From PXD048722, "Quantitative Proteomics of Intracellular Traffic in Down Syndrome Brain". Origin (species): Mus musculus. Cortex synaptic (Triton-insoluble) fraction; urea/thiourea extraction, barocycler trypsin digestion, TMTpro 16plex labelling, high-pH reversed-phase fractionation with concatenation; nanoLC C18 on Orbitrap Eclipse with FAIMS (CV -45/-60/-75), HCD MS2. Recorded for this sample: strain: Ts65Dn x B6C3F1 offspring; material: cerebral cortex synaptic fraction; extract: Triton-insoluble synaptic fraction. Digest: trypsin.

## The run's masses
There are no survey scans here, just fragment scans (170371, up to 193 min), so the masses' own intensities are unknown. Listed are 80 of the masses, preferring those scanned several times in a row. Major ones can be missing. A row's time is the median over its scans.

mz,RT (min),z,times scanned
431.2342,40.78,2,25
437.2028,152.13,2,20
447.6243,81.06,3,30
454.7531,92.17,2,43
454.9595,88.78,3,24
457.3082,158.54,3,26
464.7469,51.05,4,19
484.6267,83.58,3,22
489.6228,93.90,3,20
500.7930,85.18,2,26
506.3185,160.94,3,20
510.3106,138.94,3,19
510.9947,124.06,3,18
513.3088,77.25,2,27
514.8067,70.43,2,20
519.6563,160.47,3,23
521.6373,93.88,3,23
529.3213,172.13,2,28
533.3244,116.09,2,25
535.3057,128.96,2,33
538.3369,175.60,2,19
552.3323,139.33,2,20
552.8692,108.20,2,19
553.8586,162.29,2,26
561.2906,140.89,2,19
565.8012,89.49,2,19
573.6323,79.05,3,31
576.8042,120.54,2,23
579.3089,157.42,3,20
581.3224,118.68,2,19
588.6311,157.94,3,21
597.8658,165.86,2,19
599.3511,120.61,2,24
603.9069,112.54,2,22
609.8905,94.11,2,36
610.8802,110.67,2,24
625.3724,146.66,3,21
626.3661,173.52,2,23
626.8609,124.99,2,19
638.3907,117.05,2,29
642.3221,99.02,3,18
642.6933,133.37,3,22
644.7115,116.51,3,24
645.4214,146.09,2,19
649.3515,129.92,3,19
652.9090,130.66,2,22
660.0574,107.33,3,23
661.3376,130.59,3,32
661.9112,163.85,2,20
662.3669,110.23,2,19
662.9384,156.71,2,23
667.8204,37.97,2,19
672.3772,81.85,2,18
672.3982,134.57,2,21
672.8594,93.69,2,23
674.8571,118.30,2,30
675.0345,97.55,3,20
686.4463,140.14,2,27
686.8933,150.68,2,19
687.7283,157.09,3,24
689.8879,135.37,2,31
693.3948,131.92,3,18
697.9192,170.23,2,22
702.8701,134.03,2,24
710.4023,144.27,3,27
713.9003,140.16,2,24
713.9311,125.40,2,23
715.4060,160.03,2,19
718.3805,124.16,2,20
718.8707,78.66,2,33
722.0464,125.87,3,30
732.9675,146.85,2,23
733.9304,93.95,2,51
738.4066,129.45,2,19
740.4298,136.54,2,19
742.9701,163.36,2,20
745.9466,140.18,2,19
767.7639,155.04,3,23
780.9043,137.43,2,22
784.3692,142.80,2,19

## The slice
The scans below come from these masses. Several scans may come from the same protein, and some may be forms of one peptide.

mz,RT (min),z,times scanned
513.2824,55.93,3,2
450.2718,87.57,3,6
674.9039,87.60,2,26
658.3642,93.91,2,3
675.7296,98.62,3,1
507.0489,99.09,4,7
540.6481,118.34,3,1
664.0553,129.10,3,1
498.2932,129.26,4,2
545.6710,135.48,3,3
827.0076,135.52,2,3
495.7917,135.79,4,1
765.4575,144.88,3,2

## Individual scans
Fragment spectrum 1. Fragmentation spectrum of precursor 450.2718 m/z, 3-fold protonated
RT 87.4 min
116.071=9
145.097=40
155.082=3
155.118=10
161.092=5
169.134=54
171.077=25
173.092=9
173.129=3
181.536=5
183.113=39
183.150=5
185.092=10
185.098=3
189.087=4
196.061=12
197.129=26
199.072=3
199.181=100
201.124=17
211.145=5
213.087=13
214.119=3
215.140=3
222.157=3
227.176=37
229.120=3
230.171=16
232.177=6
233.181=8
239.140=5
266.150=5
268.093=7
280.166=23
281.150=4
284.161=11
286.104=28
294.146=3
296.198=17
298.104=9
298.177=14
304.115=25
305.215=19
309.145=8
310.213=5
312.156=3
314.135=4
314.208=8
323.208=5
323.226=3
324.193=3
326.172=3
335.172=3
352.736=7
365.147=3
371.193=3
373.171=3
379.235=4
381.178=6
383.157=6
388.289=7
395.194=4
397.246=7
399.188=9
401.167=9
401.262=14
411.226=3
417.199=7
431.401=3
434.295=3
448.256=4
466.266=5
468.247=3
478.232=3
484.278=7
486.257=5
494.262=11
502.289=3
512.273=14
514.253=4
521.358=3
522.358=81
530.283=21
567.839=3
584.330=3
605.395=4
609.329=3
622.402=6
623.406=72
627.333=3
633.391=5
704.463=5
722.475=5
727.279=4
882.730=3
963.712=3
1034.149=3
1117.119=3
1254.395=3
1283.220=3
Fragment matches:
y2 522.358
y3 623.406
y4 722.475
b2 227.176
b3 314.208
b5 530.283
b6 627.333
y1-NH3 434.295
y3-H2O 605.395
y4-H2O 704.463
y4-H2O^2+ 352.736
y5-H2O^2+ 401.262
b3-H2O 296.198
b4-H2O 397.246
b5-H2O 512.273
b6-H2O 609.329
a2 199.181
a5 502.289
internal-PVT-H2O 280.166
internal-STD-H2O 286.104
internal-PVT 298.177
internal-STD 304.115
internal-DPV 312.156
internal-TDP 314.135
internal-STDP 401.167
internal-LSTD 417.199
intact tag 305.215
Best candidate: LLSTDPVTAK[+304.2071]
Confidence in the match: very high
Source protein: AP-2 complex subunit beta (Ap2b1, Q9DBG3)

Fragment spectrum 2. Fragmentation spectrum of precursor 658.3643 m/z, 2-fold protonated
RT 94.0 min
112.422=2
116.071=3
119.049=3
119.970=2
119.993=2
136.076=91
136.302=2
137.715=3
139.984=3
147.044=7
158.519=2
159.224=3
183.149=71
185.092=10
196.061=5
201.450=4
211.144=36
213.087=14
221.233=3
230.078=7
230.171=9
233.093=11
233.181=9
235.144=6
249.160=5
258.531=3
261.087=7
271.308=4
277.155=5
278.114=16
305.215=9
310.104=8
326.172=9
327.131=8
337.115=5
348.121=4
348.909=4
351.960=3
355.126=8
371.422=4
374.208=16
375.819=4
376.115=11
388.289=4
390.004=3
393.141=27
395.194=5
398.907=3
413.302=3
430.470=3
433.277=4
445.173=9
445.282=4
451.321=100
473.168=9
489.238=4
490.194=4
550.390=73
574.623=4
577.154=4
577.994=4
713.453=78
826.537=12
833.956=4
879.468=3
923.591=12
Fragment matches:
y1 451.321
y2 550.390
y3 713.453
y4 826.537
y5 923.591
b2 278.114
b3 393.141
b4 490.194
b2-NH3 261.087
b3-NH3 376.115
b4-NH3 473.168
internal-PI-CO 183.149
internal-DP-CO 185.092
internal-PI 211.144
internal-DP 213.087
internal-ND 230.078
internal-IY-CO 249.160
internal-IY 277.155
internal-DPI 326.172
internal-NDP 327.131
internal-PIY 374.208
internal-DPIY 489.238
imm. Y 136.076
intact tag 305.215
Best candidate: YNDPIYVK[+304.2071]
Confidence in the match: very high
Source protein: AP-2 complex subunit beta (Ap2b1, Q9DBG3) (or a close relative)

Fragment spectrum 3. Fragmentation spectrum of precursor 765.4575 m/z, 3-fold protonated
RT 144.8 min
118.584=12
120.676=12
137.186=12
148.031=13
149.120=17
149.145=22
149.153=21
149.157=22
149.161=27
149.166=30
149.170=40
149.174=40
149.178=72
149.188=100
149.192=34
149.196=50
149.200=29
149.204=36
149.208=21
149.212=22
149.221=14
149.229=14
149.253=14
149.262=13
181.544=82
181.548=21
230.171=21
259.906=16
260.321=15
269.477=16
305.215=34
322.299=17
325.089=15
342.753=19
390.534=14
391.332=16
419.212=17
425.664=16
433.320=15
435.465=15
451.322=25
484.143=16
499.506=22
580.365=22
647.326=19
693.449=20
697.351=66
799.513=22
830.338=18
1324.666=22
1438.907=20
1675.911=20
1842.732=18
Fragment matches:
y1 451.322
y2 580.365
y3 693.449
y8^2+ 799.513
b3 697.351
intact tag 305.215
Best candidate: [+304.2071]-YNDPIYVK[+304.2071]LEK[+304.2071]
Confidence in the match: high
Source protein: AP-2 complex subunit beta (Ap2b1, Q9DBG3) (or a close relative)

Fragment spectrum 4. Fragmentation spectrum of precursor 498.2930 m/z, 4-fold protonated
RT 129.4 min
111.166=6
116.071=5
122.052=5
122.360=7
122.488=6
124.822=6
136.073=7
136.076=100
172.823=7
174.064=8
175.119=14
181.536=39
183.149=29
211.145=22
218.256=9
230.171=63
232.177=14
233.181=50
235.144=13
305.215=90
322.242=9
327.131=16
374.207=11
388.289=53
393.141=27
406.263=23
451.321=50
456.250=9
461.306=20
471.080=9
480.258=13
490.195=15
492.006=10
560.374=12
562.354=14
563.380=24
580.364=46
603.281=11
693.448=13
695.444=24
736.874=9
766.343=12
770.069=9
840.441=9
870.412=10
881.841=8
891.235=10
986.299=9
Against scan 3, this peptide measures about 304.21 Da lighter. Recurring here: that scan's y1, y2 and y3. Moved by the same mass: that scan's b3 to 393.141.
Fragment matches:
y1 451.321
y2 580.364
y3 693.448
y4^2+ 563.380
b3 393.141
b4 490.195
b5 603.281
b6 766.343
y2-H2O 562.354
internal-NDP 327.131
internal-PIY 374.207
internal-YVK[+304.2071] 695.444
imm. Y 136.076
intact tag 305.215
Best candidate: YNDPIYVK[+304.2071]LEK[+304.2071]
Confidence in the match: very high
Source protein: AP-2 complex subunit beta (Ap2b1, Q9DBG3) (or a close relative)

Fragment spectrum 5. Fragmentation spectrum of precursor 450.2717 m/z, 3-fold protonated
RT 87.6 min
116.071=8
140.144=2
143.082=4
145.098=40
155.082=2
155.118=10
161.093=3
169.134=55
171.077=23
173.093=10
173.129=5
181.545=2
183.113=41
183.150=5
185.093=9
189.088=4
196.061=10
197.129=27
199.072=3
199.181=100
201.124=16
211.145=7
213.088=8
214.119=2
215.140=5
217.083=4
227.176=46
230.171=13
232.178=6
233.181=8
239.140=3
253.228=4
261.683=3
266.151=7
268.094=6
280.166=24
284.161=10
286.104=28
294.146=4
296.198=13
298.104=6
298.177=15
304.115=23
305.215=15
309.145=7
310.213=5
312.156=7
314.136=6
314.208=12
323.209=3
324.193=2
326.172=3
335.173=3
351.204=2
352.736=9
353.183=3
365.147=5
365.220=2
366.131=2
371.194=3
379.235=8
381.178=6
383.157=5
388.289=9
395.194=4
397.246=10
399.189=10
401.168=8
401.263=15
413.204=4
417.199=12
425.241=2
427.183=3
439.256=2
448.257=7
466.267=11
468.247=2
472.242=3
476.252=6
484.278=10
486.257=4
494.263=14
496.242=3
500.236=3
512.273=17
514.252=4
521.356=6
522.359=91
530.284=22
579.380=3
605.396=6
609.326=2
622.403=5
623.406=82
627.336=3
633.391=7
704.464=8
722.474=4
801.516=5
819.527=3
The same precursor as scan 1 and at about the same time. Recurring here: that scan's b2, b3, b5, b6, y2, y3 and y4.
Fragment matches:
y2 522.359
y2^2+ 261.683
y3 623.406
y4 722.474
y5 819.527
b2 227.176
b3 314.208
b5 530.284
b6 627.336
y3-H2O 605.396
y4-H2O 704.464
y4-H2O^2+ 352.736
y5-H2O 801.516
y5-H2O^2+ 401.263
b3-H2O 296.198
b4-H2O 397.246
b5-H2O 512.273
b6-H2O 609.326
a2 199.181
internal-PVT-H2O 280.166
internal-STD-H2O 286.104
internal-PVT 298.177
internal-STD 304.115
internal-DPV 312.156
internal-TDP 314.136
internal-STDP 401.168
internal-TDPV 413.204
internal-LSTD 417.199
intact tag 305.215
Best candidate: LLSTDPVTAK[+304.2071]
Confidence in the match: very high
Source protein: AP-2 complex subunit beta (Ap2b1, Q9DBG3)

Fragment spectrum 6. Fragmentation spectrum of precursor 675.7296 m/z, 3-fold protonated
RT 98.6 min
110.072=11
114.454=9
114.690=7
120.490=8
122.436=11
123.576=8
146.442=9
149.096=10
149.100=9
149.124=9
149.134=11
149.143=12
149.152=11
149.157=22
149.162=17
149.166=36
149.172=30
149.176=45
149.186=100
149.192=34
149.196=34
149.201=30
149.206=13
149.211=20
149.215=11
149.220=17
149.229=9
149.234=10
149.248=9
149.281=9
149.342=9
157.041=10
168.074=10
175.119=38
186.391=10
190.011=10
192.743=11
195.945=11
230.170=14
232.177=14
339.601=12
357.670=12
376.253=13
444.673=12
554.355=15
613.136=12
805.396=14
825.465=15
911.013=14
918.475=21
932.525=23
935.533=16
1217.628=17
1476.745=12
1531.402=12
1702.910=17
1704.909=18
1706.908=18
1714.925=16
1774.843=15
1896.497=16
Fragment matches:
y1 175.119
y7 805.396
y8 918.475
y11 1217.628
y12^2+ 825.465
b1 376.253
b5^2+ 554.355
imm. H 110.072
Best candidate: [+304.2071]-AK[+304.2071]GLEISGTFTHR
Confidence in the match: high
Source protein: AP-2 complex subunit beta (Ap2b1, Q9DBG3)

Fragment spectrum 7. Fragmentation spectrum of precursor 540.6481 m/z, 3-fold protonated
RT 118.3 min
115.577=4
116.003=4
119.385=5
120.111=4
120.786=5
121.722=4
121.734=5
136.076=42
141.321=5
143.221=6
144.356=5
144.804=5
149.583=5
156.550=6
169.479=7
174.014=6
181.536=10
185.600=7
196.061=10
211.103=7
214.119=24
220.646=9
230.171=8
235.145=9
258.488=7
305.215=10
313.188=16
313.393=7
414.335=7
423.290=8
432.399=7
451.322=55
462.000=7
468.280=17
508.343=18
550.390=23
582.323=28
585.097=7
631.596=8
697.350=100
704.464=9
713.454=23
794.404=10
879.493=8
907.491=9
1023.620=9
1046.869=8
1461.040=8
Relative to scan 2, this peptide measures about 304.21 Da heavier. Shared peaks include scan 2's y1, y2 and y3. Moved by the same mass: scan 2's b2 to 582.323, b3 to 697.350, b4 to 794.404.
Fragment matches:
y1 451.322
y2 550.390
y3 713.454
b1 468.280
b2 582.323
b3 697.350
b4 794.404
b5 907.491
a5 879.493
imm. Y 136.076
intact tag 305.215
Best candidate: [+304.2071]-YNDPIYVK[+304.2071]
Confidence in the match: very high
Source protein: AP-2 complex subunit beta (Ap2b1, Q9DBG3) (or a close relative)

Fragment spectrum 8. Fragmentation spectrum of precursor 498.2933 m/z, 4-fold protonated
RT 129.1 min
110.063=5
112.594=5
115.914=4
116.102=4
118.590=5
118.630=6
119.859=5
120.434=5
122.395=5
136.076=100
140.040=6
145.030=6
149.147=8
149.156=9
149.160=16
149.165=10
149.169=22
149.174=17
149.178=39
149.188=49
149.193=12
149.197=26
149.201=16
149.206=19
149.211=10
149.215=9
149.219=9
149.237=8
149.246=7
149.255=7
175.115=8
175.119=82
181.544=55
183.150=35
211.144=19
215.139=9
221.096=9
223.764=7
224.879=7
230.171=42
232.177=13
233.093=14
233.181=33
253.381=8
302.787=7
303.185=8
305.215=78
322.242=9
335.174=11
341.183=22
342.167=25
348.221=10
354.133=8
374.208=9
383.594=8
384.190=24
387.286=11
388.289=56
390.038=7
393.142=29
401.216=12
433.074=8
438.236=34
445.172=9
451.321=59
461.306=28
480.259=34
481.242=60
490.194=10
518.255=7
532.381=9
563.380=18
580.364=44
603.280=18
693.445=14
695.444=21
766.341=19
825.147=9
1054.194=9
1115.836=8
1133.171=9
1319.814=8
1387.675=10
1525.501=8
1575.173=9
Same precursor as scan 4 and at about the same time. The peaks in common include scan 4's b3, b4, b5, b6, y1, y2, y3 and y4^2+.
Fragment matches:
y1 451.321
y2 580.364
y3 693.445
y4^2+ 563.380
b3 393.142
b4 490.194
b5 603.280
b6 766.341
imm. Y 136.076
intact tag 305.215
Best candidate: YNDPIYVK[+304.2071]LEK[+304.2071]
Confidence in the match: very high
Source protein: AP-2 complex subunit beta (Ap2b1, Q9DBG3) (or a close relative)

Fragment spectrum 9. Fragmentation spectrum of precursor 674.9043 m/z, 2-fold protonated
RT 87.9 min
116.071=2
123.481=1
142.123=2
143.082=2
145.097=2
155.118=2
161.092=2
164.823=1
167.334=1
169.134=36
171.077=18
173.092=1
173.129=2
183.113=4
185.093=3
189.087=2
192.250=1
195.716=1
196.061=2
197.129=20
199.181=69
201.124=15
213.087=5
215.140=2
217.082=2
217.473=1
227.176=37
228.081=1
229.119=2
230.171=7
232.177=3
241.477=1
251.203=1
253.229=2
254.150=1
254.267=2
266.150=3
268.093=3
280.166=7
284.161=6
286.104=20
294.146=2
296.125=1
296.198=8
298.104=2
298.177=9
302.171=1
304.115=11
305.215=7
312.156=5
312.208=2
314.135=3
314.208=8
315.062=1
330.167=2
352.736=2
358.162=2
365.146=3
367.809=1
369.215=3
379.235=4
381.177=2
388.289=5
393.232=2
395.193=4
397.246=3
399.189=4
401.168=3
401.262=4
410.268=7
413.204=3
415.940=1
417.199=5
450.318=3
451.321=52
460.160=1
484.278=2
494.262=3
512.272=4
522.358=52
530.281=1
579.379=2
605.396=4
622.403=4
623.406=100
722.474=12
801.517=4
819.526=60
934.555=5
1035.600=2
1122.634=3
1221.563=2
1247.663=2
The same neutral mass as scan 1, in a different charge state. The peaks in common include that scan's b2, b3, b5, y2, y3 and y4.
Fragment matches:
y1 451.321
y2 522.358
y3 623.406
y4 722.474
y5 819.526
y5^2+ 410.268
y6 934.555
y7 1035.600
y8 1122.634
b2 227.176
b3 314.208
b5 530.281
y3-H2O 605.396
y5-H2O 801.517
y5-H2O^2+ 401.262
b3-H2O 296.198
b4-H2O 397.246
b5-H2O 512.272
a2 199.181
internal-TA-CO 145.097
internal-ST-CO 161.092
internal-PV-CO 169.134
internal-ST-H2O 171.077
internal-TA 173.092
internal-LS-CO 173.129
internal-LS-H2O 183.113
internal-DP-CO 185.093
internal-ST 189.087
internal-PV 197.129
internal-LS 201.124
internal-DP 213.087
internal-TD 217.082
internal-PVT-H2O 280.166
internal-LST-H2O 284.161
internal-STD-H2O 286.104
internal-TDP-H2O 296.125
internal-PVT 298.177
internal-LST 302.171
internal-STD 304.115
internal-DPV 312.156
internal-TDP 314.135
internal-PVTA 369.215
internal-STDP 401.168
internal-TDPV 413.204
internal-LSTD 417.199
intact tag 305.215
Best candidate: LLSTDPVTAK[+304.2071]
Confidence in the match: very high
Source protein: AP-2 complex subunit beta (Ap2b1, Q9DBG3)

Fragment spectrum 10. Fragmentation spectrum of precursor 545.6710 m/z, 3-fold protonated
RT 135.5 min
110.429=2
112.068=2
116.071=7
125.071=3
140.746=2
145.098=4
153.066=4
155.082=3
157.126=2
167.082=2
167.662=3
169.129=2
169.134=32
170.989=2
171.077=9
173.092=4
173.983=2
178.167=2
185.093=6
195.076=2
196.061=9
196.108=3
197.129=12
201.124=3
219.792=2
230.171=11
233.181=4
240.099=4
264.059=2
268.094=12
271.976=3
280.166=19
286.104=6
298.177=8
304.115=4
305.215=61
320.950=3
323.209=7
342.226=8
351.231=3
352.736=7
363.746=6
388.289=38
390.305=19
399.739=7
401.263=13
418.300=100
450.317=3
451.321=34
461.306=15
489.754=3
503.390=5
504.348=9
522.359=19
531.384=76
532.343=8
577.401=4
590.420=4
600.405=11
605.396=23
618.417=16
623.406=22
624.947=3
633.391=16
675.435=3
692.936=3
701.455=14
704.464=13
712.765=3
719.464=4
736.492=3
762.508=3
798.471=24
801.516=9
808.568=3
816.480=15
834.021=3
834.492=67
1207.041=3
Fragment matches:
y1 451.321
y2 522.359
y3 605.396
y4 704.464
y4^2+ 352.736
y5 801.516
y5^2+ 401.263
b1 418.300
b2 531.384
b3 618.417
b4 719.464
b5 834.492
y2-H2O 504.348
b3-H2O 600.405
b4-H2O 701.455
b5-H2O 816.480
a1 390.305
a2 503.390
a3 590.420
internal-T[-18.0106]A 155.082
internal-PV-CO 169.134
internal-PV 197.129
internal-LS 201.124
internal-PVT[-18.0106] 280.166
internal-STD-H2O 286.104
internal-STD 304.115
intact tag 305.215
Best candidate: [+304.2071]-LLSTDPVT[-18.0106]AK[+304.2071]
Confidence in the match: high
Source protein: AP-2 complex subunit beta (Ap2b1, Q9DBG3)

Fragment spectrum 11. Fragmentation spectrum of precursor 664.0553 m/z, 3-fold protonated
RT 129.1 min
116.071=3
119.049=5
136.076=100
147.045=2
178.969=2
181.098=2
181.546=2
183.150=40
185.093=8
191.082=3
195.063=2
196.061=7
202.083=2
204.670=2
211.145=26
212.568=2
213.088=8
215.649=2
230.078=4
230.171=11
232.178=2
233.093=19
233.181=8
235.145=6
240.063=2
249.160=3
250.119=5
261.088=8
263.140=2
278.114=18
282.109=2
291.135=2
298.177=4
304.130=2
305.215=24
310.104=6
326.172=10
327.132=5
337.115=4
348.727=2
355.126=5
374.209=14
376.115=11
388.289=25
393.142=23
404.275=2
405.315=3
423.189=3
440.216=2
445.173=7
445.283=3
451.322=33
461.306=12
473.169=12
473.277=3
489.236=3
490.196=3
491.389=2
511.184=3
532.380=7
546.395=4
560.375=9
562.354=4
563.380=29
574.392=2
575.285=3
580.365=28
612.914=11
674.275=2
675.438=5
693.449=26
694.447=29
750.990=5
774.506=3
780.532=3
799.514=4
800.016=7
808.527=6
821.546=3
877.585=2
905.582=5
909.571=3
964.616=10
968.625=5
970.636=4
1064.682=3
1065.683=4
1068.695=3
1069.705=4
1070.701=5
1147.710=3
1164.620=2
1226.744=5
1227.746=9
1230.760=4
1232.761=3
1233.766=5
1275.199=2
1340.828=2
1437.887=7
The same neutral mass as scan 8, at another charge and at about the same time. Recurring here: scan 8's b3, b4, y1, y2, y3 and y4^2+.
Fragment matches:
y1 451.322
y2 580.365
y3 693.449
y4^2+ 563.380
y5^2+ 612.914
y6^2+ 694.447
y7^2+ 750.990
y8^2+ 799.514
b2 278.114
b3 393.142
b4 490.196
y2-H2O 562.354
y3-H2O 675.438
b2-NH3 261.088
b3-NH3 376.115
b4-NH3 473.169
a2 250.119
internal-PI-CO 183.150
internal-DP-CO 185.093
internal-ND-CO 202.083
internal-PI 211.145
internal-DP 213.088
internal-ND 230.078
internal-YV-CO 235.145
internal-YV 263.140
internal-DPI 326.172
internal-NDP 327.132
internal-PIY 374.209
internal-NDPI 440.216
internal-PIYV 473.277
internal-DPIY 489.236
internal-VK[+304.2071] 532.380
internal-K[+304.2071]L 546.395
internal-VK[+304.2071]LE 774.506
internal-IYVK[+304.2071] 808.527
internal-PIYVK[+304.2071] 905.582
imm. Y 136.076
intact tag 305.215
Best candidate: YNDPIYVK[+304.2071]LEK[+304.2071]
Confidence in the match: very high
Source protein: AP-2 complex subunit beta (Ap2b1, Q9DBG3) (or a close relative)

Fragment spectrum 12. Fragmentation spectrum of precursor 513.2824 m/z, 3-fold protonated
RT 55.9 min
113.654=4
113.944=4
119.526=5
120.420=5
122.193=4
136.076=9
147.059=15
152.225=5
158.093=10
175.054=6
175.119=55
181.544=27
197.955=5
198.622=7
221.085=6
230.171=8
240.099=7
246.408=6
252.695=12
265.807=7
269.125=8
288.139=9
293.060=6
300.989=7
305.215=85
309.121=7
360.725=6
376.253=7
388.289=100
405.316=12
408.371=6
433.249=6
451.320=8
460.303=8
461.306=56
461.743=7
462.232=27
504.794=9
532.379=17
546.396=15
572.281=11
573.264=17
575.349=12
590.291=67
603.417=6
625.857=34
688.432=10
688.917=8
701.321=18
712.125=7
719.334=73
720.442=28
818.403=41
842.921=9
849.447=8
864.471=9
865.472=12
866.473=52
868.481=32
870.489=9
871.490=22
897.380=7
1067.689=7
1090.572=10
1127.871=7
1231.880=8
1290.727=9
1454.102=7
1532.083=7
Fragment matches:
y1 175.119
y4 462.232
y5 590.291
y6 719.334
y7 818.403
y8^2+ 625.857
b2 175.054
b3 288.139
b4 720.442
b4^2+ 360.725
y1-NH3 158.093
y5-H2O 572.281
y5-NH3 573.264
y6-H2O 701.321
a2 147.059
intact tag 305.215
Best candidate: CAIK[+304.2071]VEQSAER
Confidence in the match: very high
Source protein: AP-2 complex subunit beta (Ap2b1, Q9DBG3) (or a close relative)

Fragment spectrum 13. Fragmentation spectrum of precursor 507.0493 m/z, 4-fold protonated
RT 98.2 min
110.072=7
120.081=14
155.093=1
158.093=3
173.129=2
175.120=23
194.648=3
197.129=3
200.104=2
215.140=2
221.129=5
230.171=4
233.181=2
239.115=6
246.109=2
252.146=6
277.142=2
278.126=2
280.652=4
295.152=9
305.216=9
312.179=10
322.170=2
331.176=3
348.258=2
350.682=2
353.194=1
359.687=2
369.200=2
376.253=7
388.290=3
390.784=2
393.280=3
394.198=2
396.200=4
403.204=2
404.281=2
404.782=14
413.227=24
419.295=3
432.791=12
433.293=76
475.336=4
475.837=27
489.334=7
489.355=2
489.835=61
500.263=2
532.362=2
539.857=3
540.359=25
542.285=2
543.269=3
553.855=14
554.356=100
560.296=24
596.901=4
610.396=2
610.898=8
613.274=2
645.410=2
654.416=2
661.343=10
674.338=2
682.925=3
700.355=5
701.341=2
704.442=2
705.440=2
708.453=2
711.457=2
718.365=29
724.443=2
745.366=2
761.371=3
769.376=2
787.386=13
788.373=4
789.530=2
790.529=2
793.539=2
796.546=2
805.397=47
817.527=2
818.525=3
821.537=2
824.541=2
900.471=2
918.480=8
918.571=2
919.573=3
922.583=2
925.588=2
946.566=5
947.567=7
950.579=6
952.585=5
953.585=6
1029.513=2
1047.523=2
The same neutral mass as scan 6, at another charge and at about the same time. Shared peaks include scan 6's b1, b5^2+, y1, y7 and y8.
Fragment matches:
y1 175.120
y2 312.179
y3 413.227
y4 560.296
y4^2+ 280.652
y5 661.343
y5^2+ 331.176
y6 718.365
y6^2+ 359.687
y7 805.397
y7^2+ 403.204
y8 918.480
y9 1047.523
b1 376.253
b2^2+ 404.782
b3^2+ 433.293
b4^2+ 489.835
b5^2+ 554.356
b6^2+ 610.898
b7^2+ 654.416
b8^2+ 682.925
y1-NH3 158.093
y2-NH3 295.152
y3-NH3 396.200
y4-H2O 542.285
y4-NH3 543.269
y5-H2O^2+ 322.170
y6-H2O 700.355
y6-NH3 701.341
y6-H2O^2+ 350.682
y7-H2O 787.386
y7-NH3 788.373
y7-H2O^2+ 394.198
y8-H2O 900.471
y9-H2O 1029.513
b7-H2O^2+ 645.410
b9-H2O^2+ 724.443
a1 348.258
internal-TH 239.115
internal-SGT 246.109
imm. H 110.072
imm. F 120.081
intact tag 305.216
Best candidate: [+304.2071]-AK[+304.2071]GLEISGTFTHR
Confidence in the match: very high
Source protein: AP-2 complex subunit beta (Ap2b1, Q9DBG3)

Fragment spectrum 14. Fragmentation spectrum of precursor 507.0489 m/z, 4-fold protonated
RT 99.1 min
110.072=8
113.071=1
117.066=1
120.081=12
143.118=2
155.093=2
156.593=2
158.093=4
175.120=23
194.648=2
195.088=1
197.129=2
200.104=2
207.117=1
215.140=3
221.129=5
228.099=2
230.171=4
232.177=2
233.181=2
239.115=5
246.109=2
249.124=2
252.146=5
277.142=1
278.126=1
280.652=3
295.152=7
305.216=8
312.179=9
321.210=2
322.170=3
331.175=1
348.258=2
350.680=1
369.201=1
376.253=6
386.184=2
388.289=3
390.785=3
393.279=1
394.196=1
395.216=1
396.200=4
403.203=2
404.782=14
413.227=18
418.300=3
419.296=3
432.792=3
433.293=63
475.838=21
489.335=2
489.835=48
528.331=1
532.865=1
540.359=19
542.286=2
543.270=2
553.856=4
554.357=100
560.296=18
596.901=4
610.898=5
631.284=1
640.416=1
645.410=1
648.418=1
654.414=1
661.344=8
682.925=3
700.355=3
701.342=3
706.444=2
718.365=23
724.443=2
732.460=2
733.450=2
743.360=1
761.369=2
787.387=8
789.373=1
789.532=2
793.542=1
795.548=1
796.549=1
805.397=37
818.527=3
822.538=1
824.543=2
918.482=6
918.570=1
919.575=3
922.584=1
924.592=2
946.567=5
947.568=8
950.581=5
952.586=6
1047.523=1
Same neutral mass as scan 6, at another charge and at about the same time. Shared peaks include that scan's b1, b5^2+, y1, y7 and y8.
Fragment matches:
y1 175.120
y2 312.179
y2^2+ 156.593
y3 413.227
y3^2+ 207.117
y4 560.296
y4^2+ 280.652
y5 661.344
y5^2+ 331.175
y6 718.365
y7 805.397
y7^2+ 403.203
y8 918.482
y9 1047.523
b1 376.253
b2^2+ 404.782
b3^2+ 433.293
b4^2+ 489.835
b5^2+ 554.357
b6^2+ 610.898
b7^2+ 654.414
b8^2+ 682.925
b9^2+ 733.450
y1-NH3 158.093
y2-NH3 295.152
y3-H2O 395.216
y3-NH3 396.200
y4-H2O 542.286
y4-NH3 543.270
y5-H2O^2+ 322.170
y6-H2O 700.355
y6-NH3 701.342
y6-H2O^2+ 350.680
y7-H2O 787.387
y7-H2O^2+ 394.196
b7-H2O^2+ 645.410
b9-H2O^2+ 724.443
a1 348.258
internal-TF-CO 221.129
internal-SGT-H2O 228.099
internal-TH 239.115
internal-SGT 246.109
internal-TF 249.124
internal-FTH 386.184
internal-K[+304.2071]GLE 732.460
imm. H 110.072
imm. F 120.081
intact tag 305.216
Best candidate: [+304.2071]-AK[+304.2071]GLEISGTFTHR
Confidence in the match: very high
Source protein: AP-2 complex subunit beta (Ap2b1, Q9DBG3)

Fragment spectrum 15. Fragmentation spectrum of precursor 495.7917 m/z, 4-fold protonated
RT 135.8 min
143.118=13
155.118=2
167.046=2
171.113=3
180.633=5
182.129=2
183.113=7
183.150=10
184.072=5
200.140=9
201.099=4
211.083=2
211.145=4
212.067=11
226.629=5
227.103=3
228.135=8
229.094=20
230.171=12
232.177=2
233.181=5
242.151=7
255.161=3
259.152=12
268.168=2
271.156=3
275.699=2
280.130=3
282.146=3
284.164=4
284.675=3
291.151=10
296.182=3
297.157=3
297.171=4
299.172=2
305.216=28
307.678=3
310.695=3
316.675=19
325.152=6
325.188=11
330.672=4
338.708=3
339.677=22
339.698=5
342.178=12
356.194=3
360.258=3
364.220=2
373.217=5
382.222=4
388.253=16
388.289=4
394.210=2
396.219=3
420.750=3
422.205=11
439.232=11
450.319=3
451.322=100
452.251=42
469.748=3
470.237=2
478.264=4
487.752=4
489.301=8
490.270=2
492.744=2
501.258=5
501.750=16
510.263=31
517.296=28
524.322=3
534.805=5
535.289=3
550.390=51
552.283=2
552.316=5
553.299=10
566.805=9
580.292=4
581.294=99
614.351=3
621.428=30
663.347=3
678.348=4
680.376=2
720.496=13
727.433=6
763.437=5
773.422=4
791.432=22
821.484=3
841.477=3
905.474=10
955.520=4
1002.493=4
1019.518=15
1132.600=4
Fragment matches:
y1 451.322
y2 550.390
y2^2+ 275.699
y3 621.428
y4 720.496
b1 452.251
b2 581.294
b3 678.348
b4 791.432
b5 905.474
b6 1019.518
b7 1132.600
b2-CH4SO 517.296
b3-CH4SO 614.351
b4-CH4SO 727.433
b4-H2O 773.422
b5-CH4SO 841.477
b6-CH4SO 955.520
b6-NH3 1002.493
a2 553.299
a4 763.437
internal-VA-CO 143.118
internal-VA 171.113
internal-PL-CO 183.150
internal-LN-CO 200.140
internal-NN-CO 201.099
internal-PL 211.145
internal-EP 227.103
internal-LN 228.135
internal-NN 229.094
internal-LQ 242.151
internal-QVA 299.172
internal-PLN 325.188
internal-LNN 342.178
internal-NLQ 356.194
internal-PLNN 439.232
internal-NNLQ 470.237
internal-PLNNL 552.316
internal-PLNNLQ 680.376
intact tag 305.216
Best candidate: [+304.2071]-M[+15.9949]EPLNNLQVAVK[+304.2071]
Confidence in the match: very high
Source protein: AP-2 complex subunit beta (Ap2b1, Q9DBG3) (or a close relative)

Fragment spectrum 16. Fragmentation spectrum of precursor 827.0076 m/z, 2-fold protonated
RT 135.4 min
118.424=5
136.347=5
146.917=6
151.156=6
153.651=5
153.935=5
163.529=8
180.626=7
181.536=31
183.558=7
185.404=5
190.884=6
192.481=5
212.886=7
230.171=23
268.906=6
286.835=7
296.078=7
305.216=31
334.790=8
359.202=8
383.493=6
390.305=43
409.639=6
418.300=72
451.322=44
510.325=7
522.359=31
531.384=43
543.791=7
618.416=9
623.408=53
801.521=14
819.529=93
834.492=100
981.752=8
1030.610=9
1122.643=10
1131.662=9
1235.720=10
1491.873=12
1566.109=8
Compared with scan 9, the neutral mass is about 304.21 Da heavier. The peaks in common include that scan's y1, y2, y3, y5 and y8. Shifted by that mass: that scan's b2 to 531.384, b3 to 618.416, b5 to 834.492.
Fragment matches:
y1 451.322
y2 522.359
y3 623.408
y5 819.529
y8 1122.643
y9 1235.720
b1 418.300
b2 531.384
b3 618.416
b5 834.492
b7 1030.610
b8 1131.662
y5-H2O 801.521
a1 390.305
intact tag 305.216
Best candidate: [+304.2071]-LLSTDPVTAK[+304.2071]
Confidence in the match: very high
Source protein: AP-2 complex subunit beta (Ap2b1, Q9DBG3)

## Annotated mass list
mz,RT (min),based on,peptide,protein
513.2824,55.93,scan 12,CAIK[+304.2071]VEQSAER,Ap2b1 (or a close relative)
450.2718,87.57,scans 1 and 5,LLSTDPVTAK[+304.2071],Ap2b1
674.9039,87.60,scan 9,LLSTDPVTAK[+304.2071],Ap2b1
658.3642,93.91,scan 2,YNDPIYVK[+304.2071],Ap2b1 (or a close relative)
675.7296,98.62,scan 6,[+304.2071]-AK[+304.2071]GLEISGTFTHR,Ap2b1
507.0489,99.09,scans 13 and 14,[+304.2071]-AK[+304.2071]GLEISGTFTHR,Ap2b1
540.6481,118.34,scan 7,[+304.2071]-YNDPIYVK[+304.2071],Ap2b1 (or a close relative)
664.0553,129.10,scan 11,YNDPIYVK[+304.2071]LEK[+304.2071],Ap2b1 (or a close relative)
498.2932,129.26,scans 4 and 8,YNDPIYVK[+304.2071]LEK[+304.2071],Ap2b1 (or a close relative)
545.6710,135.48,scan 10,[+304.2071]-LLSTDPVT[-18.0106]AK[+304.2071],Ap2b1
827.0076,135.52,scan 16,[+304.2071]-LLSTDPVTAK[+304.2071],Ap2b1
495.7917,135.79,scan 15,[+304.2071]-M[+15.9949]EPLNNLQVAVK[+304.2071],Ap2b1 (or a close relative)
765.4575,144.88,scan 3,[+304.2071]-YNDPIYVK[+304.2071]LEK[+304.2071],Ap2b1 (or a close relative)

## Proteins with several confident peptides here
- Scans 1, 2, 3, 4, 5, 6, 7, 8, 9, 10, 11, 12, 13, 14, 15 and 16: 6 peptides of AP-2 complex subunit beta (Ap2b1, Q9DBG3). These scans cover residues 328-338, 380-390, 529-538, 720-732 and 797-808 of its 937 residues. 4 of the peptides could also come from a close relative.